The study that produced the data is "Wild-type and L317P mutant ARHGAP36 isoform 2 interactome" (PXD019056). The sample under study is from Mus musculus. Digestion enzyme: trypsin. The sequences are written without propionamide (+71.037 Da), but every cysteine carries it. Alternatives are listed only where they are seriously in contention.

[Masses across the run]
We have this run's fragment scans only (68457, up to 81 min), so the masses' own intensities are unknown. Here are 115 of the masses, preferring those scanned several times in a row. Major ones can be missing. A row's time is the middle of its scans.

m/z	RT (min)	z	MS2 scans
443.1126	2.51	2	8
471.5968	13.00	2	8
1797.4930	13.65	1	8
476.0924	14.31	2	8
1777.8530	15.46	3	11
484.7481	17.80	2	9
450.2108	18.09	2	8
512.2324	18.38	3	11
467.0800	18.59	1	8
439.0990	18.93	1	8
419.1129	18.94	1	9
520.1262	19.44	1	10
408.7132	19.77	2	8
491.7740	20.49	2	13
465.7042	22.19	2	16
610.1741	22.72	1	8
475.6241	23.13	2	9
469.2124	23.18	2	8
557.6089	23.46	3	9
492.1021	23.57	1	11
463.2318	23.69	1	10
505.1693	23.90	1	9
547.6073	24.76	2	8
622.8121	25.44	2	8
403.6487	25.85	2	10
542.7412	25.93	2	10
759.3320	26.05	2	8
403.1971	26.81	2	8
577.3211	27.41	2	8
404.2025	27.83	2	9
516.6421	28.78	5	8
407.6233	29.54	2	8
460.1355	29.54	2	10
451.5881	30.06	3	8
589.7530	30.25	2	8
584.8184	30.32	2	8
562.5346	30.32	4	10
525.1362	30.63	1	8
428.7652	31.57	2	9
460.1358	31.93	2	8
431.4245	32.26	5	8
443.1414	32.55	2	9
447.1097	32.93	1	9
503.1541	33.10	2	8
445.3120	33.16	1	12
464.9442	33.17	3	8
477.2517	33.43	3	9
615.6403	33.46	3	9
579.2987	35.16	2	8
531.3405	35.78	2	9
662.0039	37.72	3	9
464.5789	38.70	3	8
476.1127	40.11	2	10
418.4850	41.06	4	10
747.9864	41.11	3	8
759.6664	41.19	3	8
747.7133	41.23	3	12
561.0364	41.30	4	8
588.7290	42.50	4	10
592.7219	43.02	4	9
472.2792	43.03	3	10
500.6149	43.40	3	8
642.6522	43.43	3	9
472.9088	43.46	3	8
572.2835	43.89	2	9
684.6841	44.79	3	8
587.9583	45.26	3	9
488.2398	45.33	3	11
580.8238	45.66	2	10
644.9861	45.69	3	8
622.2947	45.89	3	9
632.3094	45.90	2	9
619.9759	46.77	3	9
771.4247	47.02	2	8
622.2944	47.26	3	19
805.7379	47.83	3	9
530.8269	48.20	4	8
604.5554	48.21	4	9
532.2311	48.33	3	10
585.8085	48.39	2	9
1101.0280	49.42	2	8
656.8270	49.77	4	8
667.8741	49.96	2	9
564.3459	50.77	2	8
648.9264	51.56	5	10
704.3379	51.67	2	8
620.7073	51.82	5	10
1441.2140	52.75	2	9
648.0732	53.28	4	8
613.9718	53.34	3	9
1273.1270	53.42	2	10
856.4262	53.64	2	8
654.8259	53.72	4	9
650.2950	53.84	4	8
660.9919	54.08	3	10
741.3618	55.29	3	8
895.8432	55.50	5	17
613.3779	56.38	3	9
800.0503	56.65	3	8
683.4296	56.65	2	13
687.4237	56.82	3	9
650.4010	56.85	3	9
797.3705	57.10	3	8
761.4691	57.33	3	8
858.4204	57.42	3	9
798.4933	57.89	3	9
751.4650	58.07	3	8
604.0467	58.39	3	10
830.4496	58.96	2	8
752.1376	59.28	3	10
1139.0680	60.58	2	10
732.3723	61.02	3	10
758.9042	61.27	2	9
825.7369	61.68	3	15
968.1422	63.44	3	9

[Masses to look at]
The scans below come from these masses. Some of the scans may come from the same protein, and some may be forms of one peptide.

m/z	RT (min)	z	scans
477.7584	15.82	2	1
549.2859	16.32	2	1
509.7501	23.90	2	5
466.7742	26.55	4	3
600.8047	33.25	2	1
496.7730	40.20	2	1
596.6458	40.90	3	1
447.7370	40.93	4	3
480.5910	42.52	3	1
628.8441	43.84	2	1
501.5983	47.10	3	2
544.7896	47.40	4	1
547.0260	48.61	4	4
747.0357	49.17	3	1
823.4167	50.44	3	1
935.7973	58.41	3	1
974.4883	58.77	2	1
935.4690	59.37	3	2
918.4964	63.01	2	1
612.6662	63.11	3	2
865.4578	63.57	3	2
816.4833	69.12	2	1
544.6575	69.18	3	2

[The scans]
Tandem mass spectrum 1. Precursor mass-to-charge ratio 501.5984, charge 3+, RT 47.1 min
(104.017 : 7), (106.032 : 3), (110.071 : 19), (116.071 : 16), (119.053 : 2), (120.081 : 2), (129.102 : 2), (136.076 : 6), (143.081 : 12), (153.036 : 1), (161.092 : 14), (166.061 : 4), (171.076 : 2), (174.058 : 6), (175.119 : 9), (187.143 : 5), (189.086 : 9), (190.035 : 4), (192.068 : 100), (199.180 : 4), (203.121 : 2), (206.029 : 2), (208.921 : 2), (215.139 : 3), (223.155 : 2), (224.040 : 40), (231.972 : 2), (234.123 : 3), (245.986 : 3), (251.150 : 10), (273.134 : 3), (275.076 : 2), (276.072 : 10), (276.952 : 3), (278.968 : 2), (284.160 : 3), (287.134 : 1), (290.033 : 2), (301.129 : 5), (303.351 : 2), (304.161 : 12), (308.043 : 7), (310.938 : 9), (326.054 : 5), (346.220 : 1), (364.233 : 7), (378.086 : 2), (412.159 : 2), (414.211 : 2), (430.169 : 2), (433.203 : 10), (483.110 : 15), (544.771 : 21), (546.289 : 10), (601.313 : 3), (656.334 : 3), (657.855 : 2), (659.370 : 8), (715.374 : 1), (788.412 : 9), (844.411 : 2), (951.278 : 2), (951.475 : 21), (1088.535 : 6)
Interpretation: STIIHYEILEER 0.99
Protein: Protocadherin gamma-C3 (Pcdhgc3, Q91XX1)
Fragment assignments:
immonium H 110.071
immonium Y 136.076
a2 161.092
b2-18 171.076
y1 175.119
b2 189.086
b3-18 284.160
y2-17 287.134
y2 304.161
int(IIH) 364.233
int(HYE-18) 412.159
int(IHY) 414.211
int(HYE) 430.169
y3 433.203
y8^2 544.771
y4 546.289
y9^2 601.313
y10^2 657.855
y5 659.370
b6 715.374
y6 788.412
b7 844.411
y7 951.475
y8 1088.535

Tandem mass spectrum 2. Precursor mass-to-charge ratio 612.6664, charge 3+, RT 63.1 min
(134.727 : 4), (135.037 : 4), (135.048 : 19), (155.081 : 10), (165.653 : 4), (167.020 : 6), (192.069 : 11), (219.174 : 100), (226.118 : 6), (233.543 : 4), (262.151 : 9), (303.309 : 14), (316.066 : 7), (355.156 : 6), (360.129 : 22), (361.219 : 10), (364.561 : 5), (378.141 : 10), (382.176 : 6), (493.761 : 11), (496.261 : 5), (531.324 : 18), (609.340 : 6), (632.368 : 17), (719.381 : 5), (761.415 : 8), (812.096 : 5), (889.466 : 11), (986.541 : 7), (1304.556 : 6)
Interpretation: LSFFLLEPGAETGLVSR 0.90
Protein: Protocadherin gamma-C3 (Pcdhgc3, Q91XX1)
Fragment assignments:
int(PGA) 226.118
y2 262.151
y3 361.219
int(SFF) 382.176
y10^2 493.761
y5 531.324
y6 632.368
y7 761.415
y9 889.466
y10 986.541

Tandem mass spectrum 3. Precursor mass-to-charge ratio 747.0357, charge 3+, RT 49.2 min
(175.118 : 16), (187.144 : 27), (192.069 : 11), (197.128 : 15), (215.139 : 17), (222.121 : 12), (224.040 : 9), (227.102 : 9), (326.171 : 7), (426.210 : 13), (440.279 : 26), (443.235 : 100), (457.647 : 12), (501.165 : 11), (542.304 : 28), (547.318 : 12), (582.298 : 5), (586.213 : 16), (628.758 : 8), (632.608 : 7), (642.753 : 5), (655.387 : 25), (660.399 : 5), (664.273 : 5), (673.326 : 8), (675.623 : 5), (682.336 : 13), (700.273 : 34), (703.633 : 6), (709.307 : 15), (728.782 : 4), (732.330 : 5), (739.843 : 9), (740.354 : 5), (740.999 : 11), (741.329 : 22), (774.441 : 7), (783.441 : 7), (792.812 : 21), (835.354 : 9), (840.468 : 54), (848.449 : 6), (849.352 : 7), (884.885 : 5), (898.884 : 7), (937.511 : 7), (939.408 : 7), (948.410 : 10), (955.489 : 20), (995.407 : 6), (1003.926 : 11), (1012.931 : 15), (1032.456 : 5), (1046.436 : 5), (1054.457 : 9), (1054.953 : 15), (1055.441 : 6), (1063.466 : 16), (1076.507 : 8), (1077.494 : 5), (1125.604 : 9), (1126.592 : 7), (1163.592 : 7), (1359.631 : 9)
Interpretation: TSAALDRETMPEYNLSITAR 0.90
Protein: Protocadherin gamma-C3 (Pcdhgc3, Q91XX1)
Fragment assignments:
y1 175.118
y5 547.318
y10^2 582.298
y6 660.399
y7 774.441
y8 937.511
b10 1076.507
y10 1163.592

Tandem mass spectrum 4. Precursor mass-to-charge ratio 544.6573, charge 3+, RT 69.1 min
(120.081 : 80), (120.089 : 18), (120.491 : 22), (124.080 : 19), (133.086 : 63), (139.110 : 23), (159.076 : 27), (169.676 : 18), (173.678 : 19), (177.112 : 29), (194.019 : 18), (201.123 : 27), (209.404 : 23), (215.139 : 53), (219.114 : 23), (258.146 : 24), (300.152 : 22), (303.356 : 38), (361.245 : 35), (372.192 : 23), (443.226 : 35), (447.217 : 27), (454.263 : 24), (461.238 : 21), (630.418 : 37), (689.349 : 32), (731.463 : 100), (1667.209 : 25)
Interpretation: ELFALDLVTGVLTIK 0.90
Protein: Protocadherin gamma-C3 (Pcdhgc3, Q91XX1)
Fragment assignments:
immonium F 120.081
int(TG) 159.076
int(VT) 201.123
a2 215.139
int(FA) 219.114
int(VTG) 258.146
int(ALD) 300.152
y3 361.245
b3-18 372.192
b4-18 443.226
b4 461.238
y6 630.418
b6 689.349
y7 731.463

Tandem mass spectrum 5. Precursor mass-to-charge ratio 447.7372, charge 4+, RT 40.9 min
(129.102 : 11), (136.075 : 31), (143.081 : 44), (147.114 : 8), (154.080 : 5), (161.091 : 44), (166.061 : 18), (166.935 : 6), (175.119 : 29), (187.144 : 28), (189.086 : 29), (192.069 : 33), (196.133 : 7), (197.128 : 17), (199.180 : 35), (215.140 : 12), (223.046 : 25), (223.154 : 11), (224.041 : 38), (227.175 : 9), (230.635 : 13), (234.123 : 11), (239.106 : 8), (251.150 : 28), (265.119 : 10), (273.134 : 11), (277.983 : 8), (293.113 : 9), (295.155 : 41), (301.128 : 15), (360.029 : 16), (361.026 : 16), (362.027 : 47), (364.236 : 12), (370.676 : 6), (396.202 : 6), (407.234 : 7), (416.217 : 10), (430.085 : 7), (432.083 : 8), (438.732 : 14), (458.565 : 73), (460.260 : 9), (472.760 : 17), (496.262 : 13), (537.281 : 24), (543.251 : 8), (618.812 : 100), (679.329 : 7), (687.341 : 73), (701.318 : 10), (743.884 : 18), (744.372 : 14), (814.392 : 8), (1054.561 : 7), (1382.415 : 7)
Against scan 1, this peptide measures about 285.15 Da heavier. Recurring here: that scan's b2 and y1. Moved by the same mass, divided by the ion's charge: that scan's y8^2 to 687.341 (y10^2 here), y9^2 to 743.884 (y11^2 here).
Interpretation: STIIHYEILEERER 0.99
Protein: Protocadherin gamma-C3 (Pcdhgc3, Q91XX1)
Fragment assignments:
immonium Y 136.075
a2 161.091
y1 175.119
int(TI-28) 187.144
b2 189.086
int(TI-18) 197.128
int(II-28) 199.180
int(TI) 215.140
int(IH-28) 223.154
int(II) 227.175
y3^2 230.635
int(IH) 251.150
int(YE-28) 265.119
int(HY-28) 273.134
int(YE) 293.113
y4^2 295.155
int(HY) 301.128
int(IIH) 364.236
y6^2 416.217
y10^3 458.565
y3 460.260
y7^2 472.760
y11^3 496.262
y8^2 537.281
int(IHYE) 543.251
y9^2 618.812
y10^2 687.341
y5-17 701.318
y11^2 743.884
y6-17 814.392

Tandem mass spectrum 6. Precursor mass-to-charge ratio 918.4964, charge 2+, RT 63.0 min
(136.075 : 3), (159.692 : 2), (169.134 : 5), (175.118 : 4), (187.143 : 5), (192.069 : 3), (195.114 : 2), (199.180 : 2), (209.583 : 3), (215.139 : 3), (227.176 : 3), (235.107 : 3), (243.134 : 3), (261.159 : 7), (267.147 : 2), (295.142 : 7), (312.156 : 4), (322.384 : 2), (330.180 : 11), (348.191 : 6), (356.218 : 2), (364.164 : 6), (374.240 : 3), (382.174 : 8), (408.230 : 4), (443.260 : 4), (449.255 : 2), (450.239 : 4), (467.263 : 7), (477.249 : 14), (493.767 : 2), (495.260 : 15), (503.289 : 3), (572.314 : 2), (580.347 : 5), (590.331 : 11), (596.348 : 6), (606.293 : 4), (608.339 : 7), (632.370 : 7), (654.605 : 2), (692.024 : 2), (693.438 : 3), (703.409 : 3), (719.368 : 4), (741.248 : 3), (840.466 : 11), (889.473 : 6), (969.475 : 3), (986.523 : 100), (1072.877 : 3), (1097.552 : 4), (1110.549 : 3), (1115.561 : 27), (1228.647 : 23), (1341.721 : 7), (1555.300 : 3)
The same neutral mass as scan 2, in a different charge state and at about the same time. The peaks in common include scan 2's y6, y9, y10 and y10^2.
Interpretation: LSFFLLEPGAETGLVSR 0.95
Protein: Protocadherin gamma-C3 (Pcdhgc3, Q91XX1)
Fragment assignments:
y1 175.118
int(LL-28) 199.180
int(LE-28) 215.139
int(LL) 227.176
int(SF) 235.107
int(LE) 243.134
int(FL) 261.159
int(FF-28) 267.147
int(FF) 295.142
b3-18 330.180
b3 348.191
int(LLE) 356.218
int(SFF-18) 364.164
int(FLL) 374.240
int(SFF) 382.174
int(FFL) 408.230
a4 467.263
b4-18 477.249
y10^2 493.767
b4 495.260
a5 580.347
b5-18 590.331
b5 608.339
y6 632.370
b6-18 703.409
y9 889.473
y10 986.523
y11-18 1097.552
y11 1115.561
y12 1228.647
y13 1341.721

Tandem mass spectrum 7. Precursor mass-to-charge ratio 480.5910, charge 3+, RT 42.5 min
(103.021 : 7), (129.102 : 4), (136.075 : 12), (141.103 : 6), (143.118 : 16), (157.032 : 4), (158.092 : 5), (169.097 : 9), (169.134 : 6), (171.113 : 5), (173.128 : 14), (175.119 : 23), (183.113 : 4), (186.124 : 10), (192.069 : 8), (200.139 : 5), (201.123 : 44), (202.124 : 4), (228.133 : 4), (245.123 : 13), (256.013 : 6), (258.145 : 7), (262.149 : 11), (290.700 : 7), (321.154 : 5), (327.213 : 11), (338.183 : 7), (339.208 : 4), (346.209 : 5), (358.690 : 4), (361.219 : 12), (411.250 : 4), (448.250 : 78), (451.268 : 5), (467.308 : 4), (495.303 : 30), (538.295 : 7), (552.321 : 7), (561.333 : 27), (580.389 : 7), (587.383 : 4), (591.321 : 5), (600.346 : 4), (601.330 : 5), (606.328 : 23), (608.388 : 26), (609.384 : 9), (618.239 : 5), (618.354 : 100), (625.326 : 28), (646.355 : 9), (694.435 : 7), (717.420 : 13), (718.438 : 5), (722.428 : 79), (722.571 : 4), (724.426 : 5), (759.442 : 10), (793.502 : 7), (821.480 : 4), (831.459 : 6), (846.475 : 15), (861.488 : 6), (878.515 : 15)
Interpretation: DLYRAPVSSLYR 0.99
Protein: Protocadherin gamma-C3 (Pcdhgc3, Q91XX1)
Fragment assignments:
immonium Y 136.075
y1-17 158.092
y1 175.119
a2 201.123
a2+i 202.124
y2-17 321.154
y2 338.183
b6^2 358.690
y3 451.268
y4 538.295
y10^2 606.328
y5 625.326

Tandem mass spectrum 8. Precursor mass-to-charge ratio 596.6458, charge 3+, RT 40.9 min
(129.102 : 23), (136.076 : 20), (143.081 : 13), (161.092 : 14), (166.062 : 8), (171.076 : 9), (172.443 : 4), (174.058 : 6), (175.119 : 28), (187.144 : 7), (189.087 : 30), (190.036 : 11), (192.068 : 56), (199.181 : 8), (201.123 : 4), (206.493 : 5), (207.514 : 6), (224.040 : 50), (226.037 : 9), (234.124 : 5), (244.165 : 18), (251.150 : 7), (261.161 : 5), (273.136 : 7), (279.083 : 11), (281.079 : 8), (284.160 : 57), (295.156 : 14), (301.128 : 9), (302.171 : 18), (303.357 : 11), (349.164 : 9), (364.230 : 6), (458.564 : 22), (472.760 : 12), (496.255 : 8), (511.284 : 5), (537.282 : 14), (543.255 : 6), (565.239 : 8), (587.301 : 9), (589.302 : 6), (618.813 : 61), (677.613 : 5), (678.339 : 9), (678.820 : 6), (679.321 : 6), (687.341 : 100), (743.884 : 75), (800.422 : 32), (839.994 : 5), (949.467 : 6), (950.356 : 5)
The same neutral mass as scan 5, at another charge and at about the same time. The peaks in common include scan 5's y1, y4^2, y7^2, y8^2, y9^2, y10^2, y11^2 and y11^3.
Interpretation: STIIHYEILEERER 0.99
Protein: Protocadherin gamma-C3 (Pcdhgc3, Q91XX1)
Fragment assignments:
immonium Y 136.076
a2 161.092
b2-18 171.076
y1 175.119
b2 189.087
int(IH) 251.150
int(HY-28) 273.136
b3-18 284.160
y4^2 295.156
int(HY) 301.128
b3 302.171
int(IIH) 364.230
y7^2 472.760
y11^3 496.255
y8^2 537.282
int(IHYE) 543.255
y4 589.302
y9^2 618.813
y10-18^2 678.339
y10^2 687.341
y11^2 743.884
y12^2 800.422

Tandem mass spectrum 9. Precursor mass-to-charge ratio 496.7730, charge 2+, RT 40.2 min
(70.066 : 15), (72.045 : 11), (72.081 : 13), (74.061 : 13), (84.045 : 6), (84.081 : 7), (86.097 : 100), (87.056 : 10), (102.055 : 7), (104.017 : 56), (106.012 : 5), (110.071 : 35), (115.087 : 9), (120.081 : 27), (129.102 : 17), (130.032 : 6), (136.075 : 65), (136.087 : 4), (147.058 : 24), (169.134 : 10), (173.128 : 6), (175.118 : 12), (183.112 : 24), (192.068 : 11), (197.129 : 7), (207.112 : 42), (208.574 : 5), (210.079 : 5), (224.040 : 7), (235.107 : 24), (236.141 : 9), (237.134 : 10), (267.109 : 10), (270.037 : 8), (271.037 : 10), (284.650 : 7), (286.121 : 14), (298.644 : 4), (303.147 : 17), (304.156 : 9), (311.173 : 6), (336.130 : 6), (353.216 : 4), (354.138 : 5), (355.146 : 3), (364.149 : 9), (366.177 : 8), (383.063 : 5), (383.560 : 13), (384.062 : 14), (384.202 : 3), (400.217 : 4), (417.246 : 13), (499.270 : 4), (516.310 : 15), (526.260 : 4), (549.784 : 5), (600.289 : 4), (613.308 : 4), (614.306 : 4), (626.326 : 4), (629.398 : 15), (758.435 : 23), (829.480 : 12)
Interpretation: YAELVLER 0.99
Protein: Protocadherin gamma-C3 (Pcdhgc3, Q91XX1)
Fragment assignments:
immonium V 72.081
immonium E-18 84.045
immonium L/I 86.097
immonium E 102.055
immonium Y 136.075
y1 175.118
a2 207.112
b2 235.107
y2 304.156
b3 364.149
y3-17 400.217
y3 417.246
y4 516.310
y5 629.398
y6 758.435
y7 829.480

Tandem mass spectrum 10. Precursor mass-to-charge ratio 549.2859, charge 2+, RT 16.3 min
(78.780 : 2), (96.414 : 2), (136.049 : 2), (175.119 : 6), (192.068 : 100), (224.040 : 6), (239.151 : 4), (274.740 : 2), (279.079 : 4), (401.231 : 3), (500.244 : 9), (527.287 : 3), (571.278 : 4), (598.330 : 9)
Interpretation: VREDAPPGTR 0.90
Protein: Protocadherin gamma-C3 (Pcdhgc3, Q91XX1)
Fragment assignments:
y1 175.119
b2-17 239.151
b4 500.244
y5 527.287
b5 571.278
y6 598.330

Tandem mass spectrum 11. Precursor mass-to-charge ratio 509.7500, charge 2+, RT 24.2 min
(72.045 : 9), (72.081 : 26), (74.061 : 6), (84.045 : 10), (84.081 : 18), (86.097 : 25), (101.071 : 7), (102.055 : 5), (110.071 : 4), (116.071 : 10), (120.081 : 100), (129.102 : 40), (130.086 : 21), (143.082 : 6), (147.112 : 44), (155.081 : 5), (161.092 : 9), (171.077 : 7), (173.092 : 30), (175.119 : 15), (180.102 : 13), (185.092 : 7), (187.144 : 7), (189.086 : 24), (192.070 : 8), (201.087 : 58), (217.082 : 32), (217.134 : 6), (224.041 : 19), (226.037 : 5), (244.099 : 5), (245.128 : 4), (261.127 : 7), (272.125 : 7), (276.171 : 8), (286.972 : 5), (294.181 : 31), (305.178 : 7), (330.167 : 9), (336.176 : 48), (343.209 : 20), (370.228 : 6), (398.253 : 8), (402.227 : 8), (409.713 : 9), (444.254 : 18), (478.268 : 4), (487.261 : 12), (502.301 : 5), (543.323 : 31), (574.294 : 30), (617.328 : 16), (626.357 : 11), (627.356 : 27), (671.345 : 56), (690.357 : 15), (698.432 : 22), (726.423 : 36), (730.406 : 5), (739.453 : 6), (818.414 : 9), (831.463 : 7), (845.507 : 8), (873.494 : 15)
Interpretation: AEFPSGSAPR 0.99
Protein: Protocadherin gamma-C3 (Pcdhgc3, Q91XX1)
Fragment assignments:
immonium E-18 84.045
immonium E 102.055
immonium F 120.081
a2 173.092
y1 175.119
b2 201.087
y7^2 336.176
y3 343.209
y8^2 409.713
y5 487.261
y6 574.294
y7 671.345
y8 818.414

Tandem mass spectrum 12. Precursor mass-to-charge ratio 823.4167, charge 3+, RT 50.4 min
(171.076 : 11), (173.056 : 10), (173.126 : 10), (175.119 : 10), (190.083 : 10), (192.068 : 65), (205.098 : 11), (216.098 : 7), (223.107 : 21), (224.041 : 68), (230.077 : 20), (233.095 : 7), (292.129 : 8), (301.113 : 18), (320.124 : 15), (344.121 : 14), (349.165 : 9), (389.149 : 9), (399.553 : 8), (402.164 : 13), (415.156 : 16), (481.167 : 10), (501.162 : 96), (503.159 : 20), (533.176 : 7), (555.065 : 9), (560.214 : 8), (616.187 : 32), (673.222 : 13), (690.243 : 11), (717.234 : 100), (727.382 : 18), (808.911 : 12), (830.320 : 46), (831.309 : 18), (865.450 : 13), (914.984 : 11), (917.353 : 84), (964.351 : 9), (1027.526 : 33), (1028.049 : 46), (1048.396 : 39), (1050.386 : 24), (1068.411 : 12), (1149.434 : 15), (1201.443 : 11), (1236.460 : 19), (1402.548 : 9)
Interpretation: NDNAPQVLYPRPGQSSVEMLPR 0.90
Protein: Protocadherin gamma-C3 (Pcdhgc3, Q91XX1)
Fragment assignments:
y1 175.119
b2 230.077
b3 344.121
b4 415.156
y13^2 727.382
y14^2 808.911
y15^2 865.450
y16^2 914.984
y18^2 1027.526

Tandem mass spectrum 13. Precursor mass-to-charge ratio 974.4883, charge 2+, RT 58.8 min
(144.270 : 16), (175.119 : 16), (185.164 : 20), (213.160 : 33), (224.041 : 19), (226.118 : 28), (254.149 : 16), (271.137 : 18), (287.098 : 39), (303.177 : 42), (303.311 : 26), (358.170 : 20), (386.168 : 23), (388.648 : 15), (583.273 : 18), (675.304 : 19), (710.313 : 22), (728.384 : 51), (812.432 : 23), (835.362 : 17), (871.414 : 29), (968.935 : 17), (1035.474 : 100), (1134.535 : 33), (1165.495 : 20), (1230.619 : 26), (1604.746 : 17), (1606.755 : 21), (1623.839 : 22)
Interpretation: DNGVLTTLVPLDYEDQR 0.90
Protein: Protocadherin gamma-C3 (Pcdhgc3, Q91XX1)
Fragment assignments:
y1 175.119
int(VL-28) 185.164
int(VL) 213.160
b3 287.098
y2 303.177
a4 358.170
b4 386.168
b6-17 583.273
y5 710.313
y8 1035.474
y9 1134.535

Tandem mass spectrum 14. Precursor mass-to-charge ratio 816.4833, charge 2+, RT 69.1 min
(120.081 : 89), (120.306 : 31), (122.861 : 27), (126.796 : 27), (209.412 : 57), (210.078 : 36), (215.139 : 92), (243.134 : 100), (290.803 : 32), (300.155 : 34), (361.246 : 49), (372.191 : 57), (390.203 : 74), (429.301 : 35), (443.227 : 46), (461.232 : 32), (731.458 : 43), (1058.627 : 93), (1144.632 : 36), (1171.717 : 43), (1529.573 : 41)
Same neutral mass as scan 4, in a different charge state and at about the same time. Recurring here: scan 4's b4, y3 and y7.
Interpretation: ELFALDLVTGVLTIK 0.90
Protein: Protocadherin gamma-C3 (Pcdhgc3, Q91XX1)
Fragment assignments:
immonium F 120.081
a2 215.139
b2 243.134
int(ALD) 300.155
y3 361.246
b3-18 372.191
b3 390.203
b4-18 443.227
b4 461.232
y7 731.458
y10 1058.627
y11 1171.717

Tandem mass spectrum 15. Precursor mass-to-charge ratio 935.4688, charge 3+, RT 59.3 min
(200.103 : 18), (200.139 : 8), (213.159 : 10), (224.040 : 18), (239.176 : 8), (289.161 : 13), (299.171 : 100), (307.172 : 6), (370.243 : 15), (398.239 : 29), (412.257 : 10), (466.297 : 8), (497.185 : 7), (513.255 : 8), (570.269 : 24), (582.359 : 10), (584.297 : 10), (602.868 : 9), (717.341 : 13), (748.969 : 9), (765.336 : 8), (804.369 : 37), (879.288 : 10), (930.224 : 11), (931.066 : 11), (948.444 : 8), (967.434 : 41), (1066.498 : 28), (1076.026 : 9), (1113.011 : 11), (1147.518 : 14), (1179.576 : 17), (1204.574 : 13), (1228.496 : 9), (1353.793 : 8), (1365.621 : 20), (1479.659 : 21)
Interpretation: VAQVLATDLDEGLNGEIVYSFGSHNR 0.90
Protein: Protocadherin gamma-C3 (Pcdhgc3, Q91XX1)
Fragment assignments:
int(AQ) 200.103
int(VL) 213.159
y2 289.161
b3 299.171
a4 370.243
b4 398.239
int(AQVL) 412.257
y4 513.255
y5 570.269
b6 582.359
y6 717.341
y7 804.369
y8 967.434
y9 1066.498
y21^2 1147.518
y10 1179.576

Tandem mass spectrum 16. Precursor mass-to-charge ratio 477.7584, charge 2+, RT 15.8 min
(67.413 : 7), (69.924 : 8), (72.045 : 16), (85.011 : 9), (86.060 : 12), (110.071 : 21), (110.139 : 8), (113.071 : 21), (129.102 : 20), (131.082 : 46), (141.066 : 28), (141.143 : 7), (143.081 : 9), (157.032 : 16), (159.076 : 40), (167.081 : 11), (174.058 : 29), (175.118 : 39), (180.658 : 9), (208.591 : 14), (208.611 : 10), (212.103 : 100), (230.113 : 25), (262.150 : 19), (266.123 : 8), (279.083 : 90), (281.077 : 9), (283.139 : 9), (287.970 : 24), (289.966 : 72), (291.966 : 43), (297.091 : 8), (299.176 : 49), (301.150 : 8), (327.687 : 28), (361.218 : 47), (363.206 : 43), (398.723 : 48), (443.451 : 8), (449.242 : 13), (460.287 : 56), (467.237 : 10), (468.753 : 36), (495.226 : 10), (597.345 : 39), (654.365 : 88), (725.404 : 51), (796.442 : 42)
Interpretation: GTAAGHVVSR 0.99
Protein: Protocadherin gamma-C3 (Pcdhgc3, Q91XX1)
Fragment assignments:
immonium H 110.071
a2 131.082
b2-18 141.066
int(AA) 143.081
b2 159.076
y1 175.118
b3-18 212.103
b3 230.113
y2 262.150
int(AGH) 266.123
b4-18 283.139
y5^2 299.176
b4 301.150
y6^2 327.687
y3 361.218
y7^2 363.206
y8^2 398.723
y9^2 449.242
y4 460.287
a6 467.237
precursor-18^2 468.753
b6 495.226
y5 597.345
y6 654.365
y7 725.404
y8 796.442

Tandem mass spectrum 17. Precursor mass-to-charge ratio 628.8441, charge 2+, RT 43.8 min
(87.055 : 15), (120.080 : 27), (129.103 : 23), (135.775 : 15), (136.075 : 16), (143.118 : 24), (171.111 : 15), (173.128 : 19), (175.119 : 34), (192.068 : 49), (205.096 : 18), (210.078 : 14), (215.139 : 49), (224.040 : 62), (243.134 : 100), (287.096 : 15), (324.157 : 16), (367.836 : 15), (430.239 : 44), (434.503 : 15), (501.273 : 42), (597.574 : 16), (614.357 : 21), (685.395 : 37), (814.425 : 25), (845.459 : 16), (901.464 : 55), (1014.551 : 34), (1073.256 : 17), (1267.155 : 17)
Interpretation: LEISEALAPGTR 0.99
Protein: Protocadherin gamma-C3 (Pcdhgc3, Q91XX1)
Fragment assignments:
y1 175.119
a2 215.139
b2 243.134
y4 430.239
y5 501.273
y6 614.357
y7 685.395
y8 814.425
y9 901.464
y10 1014.551

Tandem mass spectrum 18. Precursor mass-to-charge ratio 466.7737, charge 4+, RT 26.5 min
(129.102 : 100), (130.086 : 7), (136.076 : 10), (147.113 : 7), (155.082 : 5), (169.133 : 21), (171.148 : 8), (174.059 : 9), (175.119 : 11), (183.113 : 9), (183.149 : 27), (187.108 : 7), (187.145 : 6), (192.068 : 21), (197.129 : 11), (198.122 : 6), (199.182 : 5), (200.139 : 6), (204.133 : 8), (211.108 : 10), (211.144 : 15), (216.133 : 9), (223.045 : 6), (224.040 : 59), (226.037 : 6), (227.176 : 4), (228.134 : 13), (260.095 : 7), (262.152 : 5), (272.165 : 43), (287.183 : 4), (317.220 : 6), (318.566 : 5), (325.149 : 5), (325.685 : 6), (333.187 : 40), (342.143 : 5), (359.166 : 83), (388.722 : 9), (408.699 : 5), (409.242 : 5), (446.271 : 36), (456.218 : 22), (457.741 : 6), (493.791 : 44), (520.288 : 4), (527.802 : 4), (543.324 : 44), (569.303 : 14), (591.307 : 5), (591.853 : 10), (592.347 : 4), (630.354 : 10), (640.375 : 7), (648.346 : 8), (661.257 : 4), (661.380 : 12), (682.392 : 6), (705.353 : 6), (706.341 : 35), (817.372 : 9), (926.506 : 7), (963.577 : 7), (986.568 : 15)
Interpretation: RSDPLLKKPGAASPLASR 0.99
Protein: Protocadherin gamma-C3 (Pcdhgc3, Q91XX1)
Fragment assignments:
y1 175.119
y2 262.152
y5^2 272.165
y3 333.187
b3-17 342.143
b3 359.166
y4 446.271
b4 456.218
y11^2 527.802
y5 543.324
b5 569.303
y12^2 591.853
y6 630.354
b13^2 661.380
b6 682.392
y10 926.506

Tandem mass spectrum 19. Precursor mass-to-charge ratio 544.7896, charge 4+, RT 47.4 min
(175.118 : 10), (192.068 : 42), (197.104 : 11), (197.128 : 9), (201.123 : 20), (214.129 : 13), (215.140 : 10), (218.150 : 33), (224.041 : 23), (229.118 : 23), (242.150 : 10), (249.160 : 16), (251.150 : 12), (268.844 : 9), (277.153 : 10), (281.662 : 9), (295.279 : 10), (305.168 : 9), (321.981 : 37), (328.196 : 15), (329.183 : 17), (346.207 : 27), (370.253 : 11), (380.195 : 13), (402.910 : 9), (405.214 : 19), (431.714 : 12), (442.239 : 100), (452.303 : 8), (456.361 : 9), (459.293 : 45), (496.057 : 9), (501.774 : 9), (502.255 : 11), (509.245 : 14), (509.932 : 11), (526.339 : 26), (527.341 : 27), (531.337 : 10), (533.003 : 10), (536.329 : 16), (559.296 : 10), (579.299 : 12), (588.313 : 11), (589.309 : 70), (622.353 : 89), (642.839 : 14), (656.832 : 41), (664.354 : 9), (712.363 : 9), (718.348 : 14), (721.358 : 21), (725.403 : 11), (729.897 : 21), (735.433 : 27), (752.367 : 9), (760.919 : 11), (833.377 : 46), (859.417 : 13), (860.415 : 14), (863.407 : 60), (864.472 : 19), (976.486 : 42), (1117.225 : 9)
Interpretation: GRLDFEDTKLHEIYIQAK 0.99
Protein: Protocadherin gamma-C3 (Pcdhgc3, Q91XX1)
Fragment assignments:
b2-17 197.104
y2-17 201.123
b2 214.129
y2 218.150
int(LD) 229.118
int(IQ) 242.150
int(IY-28) 249.160
int(LH) 251.150
int(IY) 277.153
y3-18 328.196
y3-17 329.183
y3 346.207
int(YIQ) 405.214
b4 442.239
y4 459.293
b10-18^2 579.299
b10^2 588.313
b5 589.309
y5 622.353
b11^2 656.832
b6 718.348
b12^2 721.358
y12^2 729.897
y6 735.433
b7 833.377
b14^2 859.417
y7 864.472

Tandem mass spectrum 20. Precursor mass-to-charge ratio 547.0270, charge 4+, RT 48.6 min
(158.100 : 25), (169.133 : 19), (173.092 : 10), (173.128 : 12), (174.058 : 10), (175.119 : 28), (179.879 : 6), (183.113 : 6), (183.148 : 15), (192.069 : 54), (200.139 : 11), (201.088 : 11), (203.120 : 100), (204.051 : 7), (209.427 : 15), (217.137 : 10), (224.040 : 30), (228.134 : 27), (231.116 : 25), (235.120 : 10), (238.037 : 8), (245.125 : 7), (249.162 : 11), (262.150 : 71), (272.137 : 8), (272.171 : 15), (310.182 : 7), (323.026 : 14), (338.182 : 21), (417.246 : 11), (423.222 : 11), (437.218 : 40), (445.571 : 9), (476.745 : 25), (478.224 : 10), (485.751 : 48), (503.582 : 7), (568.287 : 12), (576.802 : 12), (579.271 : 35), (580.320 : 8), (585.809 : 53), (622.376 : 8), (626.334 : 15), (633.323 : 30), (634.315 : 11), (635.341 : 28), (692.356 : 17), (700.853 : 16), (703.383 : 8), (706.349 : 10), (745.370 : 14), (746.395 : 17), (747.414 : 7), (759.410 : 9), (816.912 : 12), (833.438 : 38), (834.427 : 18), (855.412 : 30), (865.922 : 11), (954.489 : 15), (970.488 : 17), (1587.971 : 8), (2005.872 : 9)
Interpretation: GGLMPPHLYHQVYLTTDSR 0.99
Protein: Protocadherin gamma-C3 (Pcdhgc3, Q91XX1)
Fragment assignments:
y1 175.119
a3 200.139
b3 228.134
y2-17 245.125
y2 262.150
y4 478.224
y5 579.271
y6 692.356
y13^2 816.912
y7 855.412
y8 954.489
y16-18^2 970.488

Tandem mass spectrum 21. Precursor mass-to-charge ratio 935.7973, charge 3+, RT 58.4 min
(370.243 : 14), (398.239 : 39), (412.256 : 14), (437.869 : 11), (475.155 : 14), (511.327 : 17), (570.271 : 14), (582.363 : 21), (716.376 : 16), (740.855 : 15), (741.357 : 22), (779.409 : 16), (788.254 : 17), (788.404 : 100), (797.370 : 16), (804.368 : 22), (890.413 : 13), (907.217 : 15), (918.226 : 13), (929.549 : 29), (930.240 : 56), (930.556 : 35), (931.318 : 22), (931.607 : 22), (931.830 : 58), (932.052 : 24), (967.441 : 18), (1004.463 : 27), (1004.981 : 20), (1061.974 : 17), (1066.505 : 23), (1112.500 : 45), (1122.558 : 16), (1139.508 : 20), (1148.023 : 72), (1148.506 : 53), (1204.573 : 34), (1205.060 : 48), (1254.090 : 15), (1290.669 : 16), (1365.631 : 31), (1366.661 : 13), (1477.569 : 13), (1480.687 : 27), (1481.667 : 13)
Against scan 15, the neutral mass is about 0.99 Da heavier. The peaks in common include scan 15's b4, b6, y5, y7, y8 and y9. Moved by the same mass, divided by the ion's charge: scan 15's y21^2 to 1148.023.
Interpretation: VAQVLATDLDEGLN(deam)GEIVYSFGSHNR 0.95
Protein: Protocadherin gamma-C3 (Pcdhgc3, Q91XX1)
Fragment assignments:
a4 370.243
b4 398.239
int(AQVL) 412.256
b5 511.327
y5 570.271
b6 582.363
y13^2 740.855
y13^2+i 741.357
y14^2 797.370
y7 804.368
y16^2 890.413
y8 967.441
y18^2 1004.463
y19^2 1061.974
y9 1066.505
y20^2 1112.500
y21-17^2 1139.508
y21^2 1148.023
y22^2 1204.573
y23^2 1254.090
y12 1365.631
y13 1480.687

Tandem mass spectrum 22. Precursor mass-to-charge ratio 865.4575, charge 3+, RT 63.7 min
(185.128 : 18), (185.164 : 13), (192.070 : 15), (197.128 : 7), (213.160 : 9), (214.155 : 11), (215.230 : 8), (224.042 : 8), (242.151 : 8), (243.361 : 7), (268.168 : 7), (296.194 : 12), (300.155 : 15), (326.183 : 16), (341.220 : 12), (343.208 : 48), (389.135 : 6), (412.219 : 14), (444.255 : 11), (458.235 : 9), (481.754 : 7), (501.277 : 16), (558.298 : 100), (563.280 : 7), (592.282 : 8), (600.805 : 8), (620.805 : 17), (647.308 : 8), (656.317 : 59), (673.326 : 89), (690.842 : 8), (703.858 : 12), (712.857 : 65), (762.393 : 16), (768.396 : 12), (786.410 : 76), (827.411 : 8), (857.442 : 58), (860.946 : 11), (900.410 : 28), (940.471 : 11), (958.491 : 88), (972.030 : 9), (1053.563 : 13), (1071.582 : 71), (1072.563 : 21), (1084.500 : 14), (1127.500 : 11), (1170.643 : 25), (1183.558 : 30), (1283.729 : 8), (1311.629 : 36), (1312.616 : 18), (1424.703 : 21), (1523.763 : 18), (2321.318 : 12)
Interpretation: ALDWEREPSVQLVLTALDGGTPAR 0.99
Protein: Protocadherin gamma-C3 (Pcdhgc3, Q91XX1)
Fragment assignments:
b2 185.128
int(LV-28) 185.164
int(LV) 213.160
b3 300.155
y3-17 326.183
int(VQL) 341.220
y3 343.208
int(PSVQ) 412.219
y4 444.255
y5 501.277
y6 558.298
b10^2 592.282
b11-18^2 647.308
b11^2 656.317
y7 673.326
b12-18^2 703.858
b12^2 712.857
b13^2 762.393
y8-18 768.396
y8 786.410
y9 857.442
b15-17^2 860.946
b7 900.410
y10-18 940.471
y10 958.491
y11-18 1053.563
y11 1071.582
b9 1084.500
y12 1170.643
b10 1183.558
y13 1283.729
b11 1311.629
b12 1424.703
b13 1523.763

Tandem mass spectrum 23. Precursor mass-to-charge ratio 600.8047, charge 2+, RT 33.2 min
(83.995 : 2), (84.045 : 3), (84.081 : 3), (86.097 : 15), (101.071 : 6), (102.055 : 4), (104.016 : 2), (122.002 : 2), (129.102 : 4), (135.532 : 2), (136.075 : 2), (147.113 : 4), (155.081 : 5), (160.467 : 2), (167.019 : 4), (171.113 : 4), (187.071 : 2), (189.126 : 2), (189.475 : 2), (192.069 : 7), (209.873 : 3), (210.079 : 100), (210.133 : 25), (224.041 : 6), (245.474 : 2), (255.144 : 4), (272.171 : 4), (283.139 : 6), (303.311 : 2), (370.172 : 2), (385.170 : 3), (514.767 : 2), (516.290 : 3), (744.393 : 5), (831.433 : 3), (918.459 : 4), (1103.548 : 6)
Interpretation: PGQSSVEMLPR 0.99
Protein: Protocadherin gamma-C3 (Pcdhgc3, Q91XX1)
Fragment assignments:
immonium E-18 84.045
immonium L/I 86.097
immonium Q 101.071
immonium E 102.055
b2 155.081
a3 255.144
y2 272.171
b3 283.139
b4 370.172
y9-18^2 514.767
y4 516.290
y6 744.393
y7 831.433
y8 918.459
y10 1103.548

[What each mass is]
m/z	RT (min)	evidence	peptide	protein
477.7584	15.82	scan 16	GTAAGHVVSR	Pcdhgc3
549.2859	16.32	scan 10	VREDAPPGTR	Pcdhgc3
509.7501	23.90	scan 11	AEFPSGSAPR	Pcdhgc3
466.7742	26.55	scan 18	RSDPLLKKPGAASPLASR	Pcdhgc3
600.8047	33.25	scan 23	PGQSSVEMLPR	Pcdhgc3
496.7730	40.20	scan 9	YAELVLER	Pcdhgc3
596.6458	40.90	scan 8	STIIHYEILEERER	Pcdhgc3
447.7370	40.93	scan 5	STIIHYEILEERER	Pcdhgc3
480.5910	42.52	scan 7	DLYRAPVSSLYR	Pcdhgc3
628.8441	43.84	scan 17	LEISEALAPGTR	Pcdhgc3
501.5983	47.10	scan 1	STIIHYEILEER	Pcdhgc3
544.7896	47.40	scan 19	GRLDFEDTKLHEIYIQAK	Pcdhgc3
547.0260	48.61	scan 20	GGLMPPHLYHQVYLTTDSR	Pcdhgc3
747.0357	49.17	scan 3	TSAALDRETMPEYNLSITAR	Pcdhgc3
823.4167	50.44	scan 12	NDNAPQVLYPRPGQSSVEMLPR	Pcdhgc3
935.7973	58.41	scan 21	VAQVLATDLDEGLN(deam)GEIVYSFGSHNR	Pcdhgc3
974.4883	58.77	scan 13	DNGVLTTLVPLDYEDQR	Pcdhgc3
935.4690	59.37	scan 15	VAQVLATDLDEGLNGEIVYSFGSHNR	Pcdhgc3
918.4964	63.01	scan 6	LSFFLLEPGAETGLVSR	Pcdhgc3
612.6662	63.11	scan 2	LSFFLLEPGAETGLVSR	Pcdhgc3
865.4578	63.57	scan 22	ALDWEREPSVQLVLTALDGGTPAR	Pcdhgc3
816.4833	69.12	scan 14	ELFALDLVTGVLTIK	Pcdhgc3
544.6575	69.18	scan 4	ELFALDLVTGVLTIK	Pcdhgc3

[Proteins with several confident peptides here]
- Scans 1, 2, 3, 4, 5, 6, 7, 8, 9, 10, 11, 12, 13, 14, 15, 16, 17, 18, 19, 20, 21, 22 and 23: 19 peptides of Protocadherin gamma-C3 (Pcdhgc3, Q91XX1). These scans cover residues 30-43, 142-153, 193-224, 253-288, 293-325, 411-430, 492-508, 515-531, 561-592, 675-684, 725-736 and 749-785 of its 934 residues.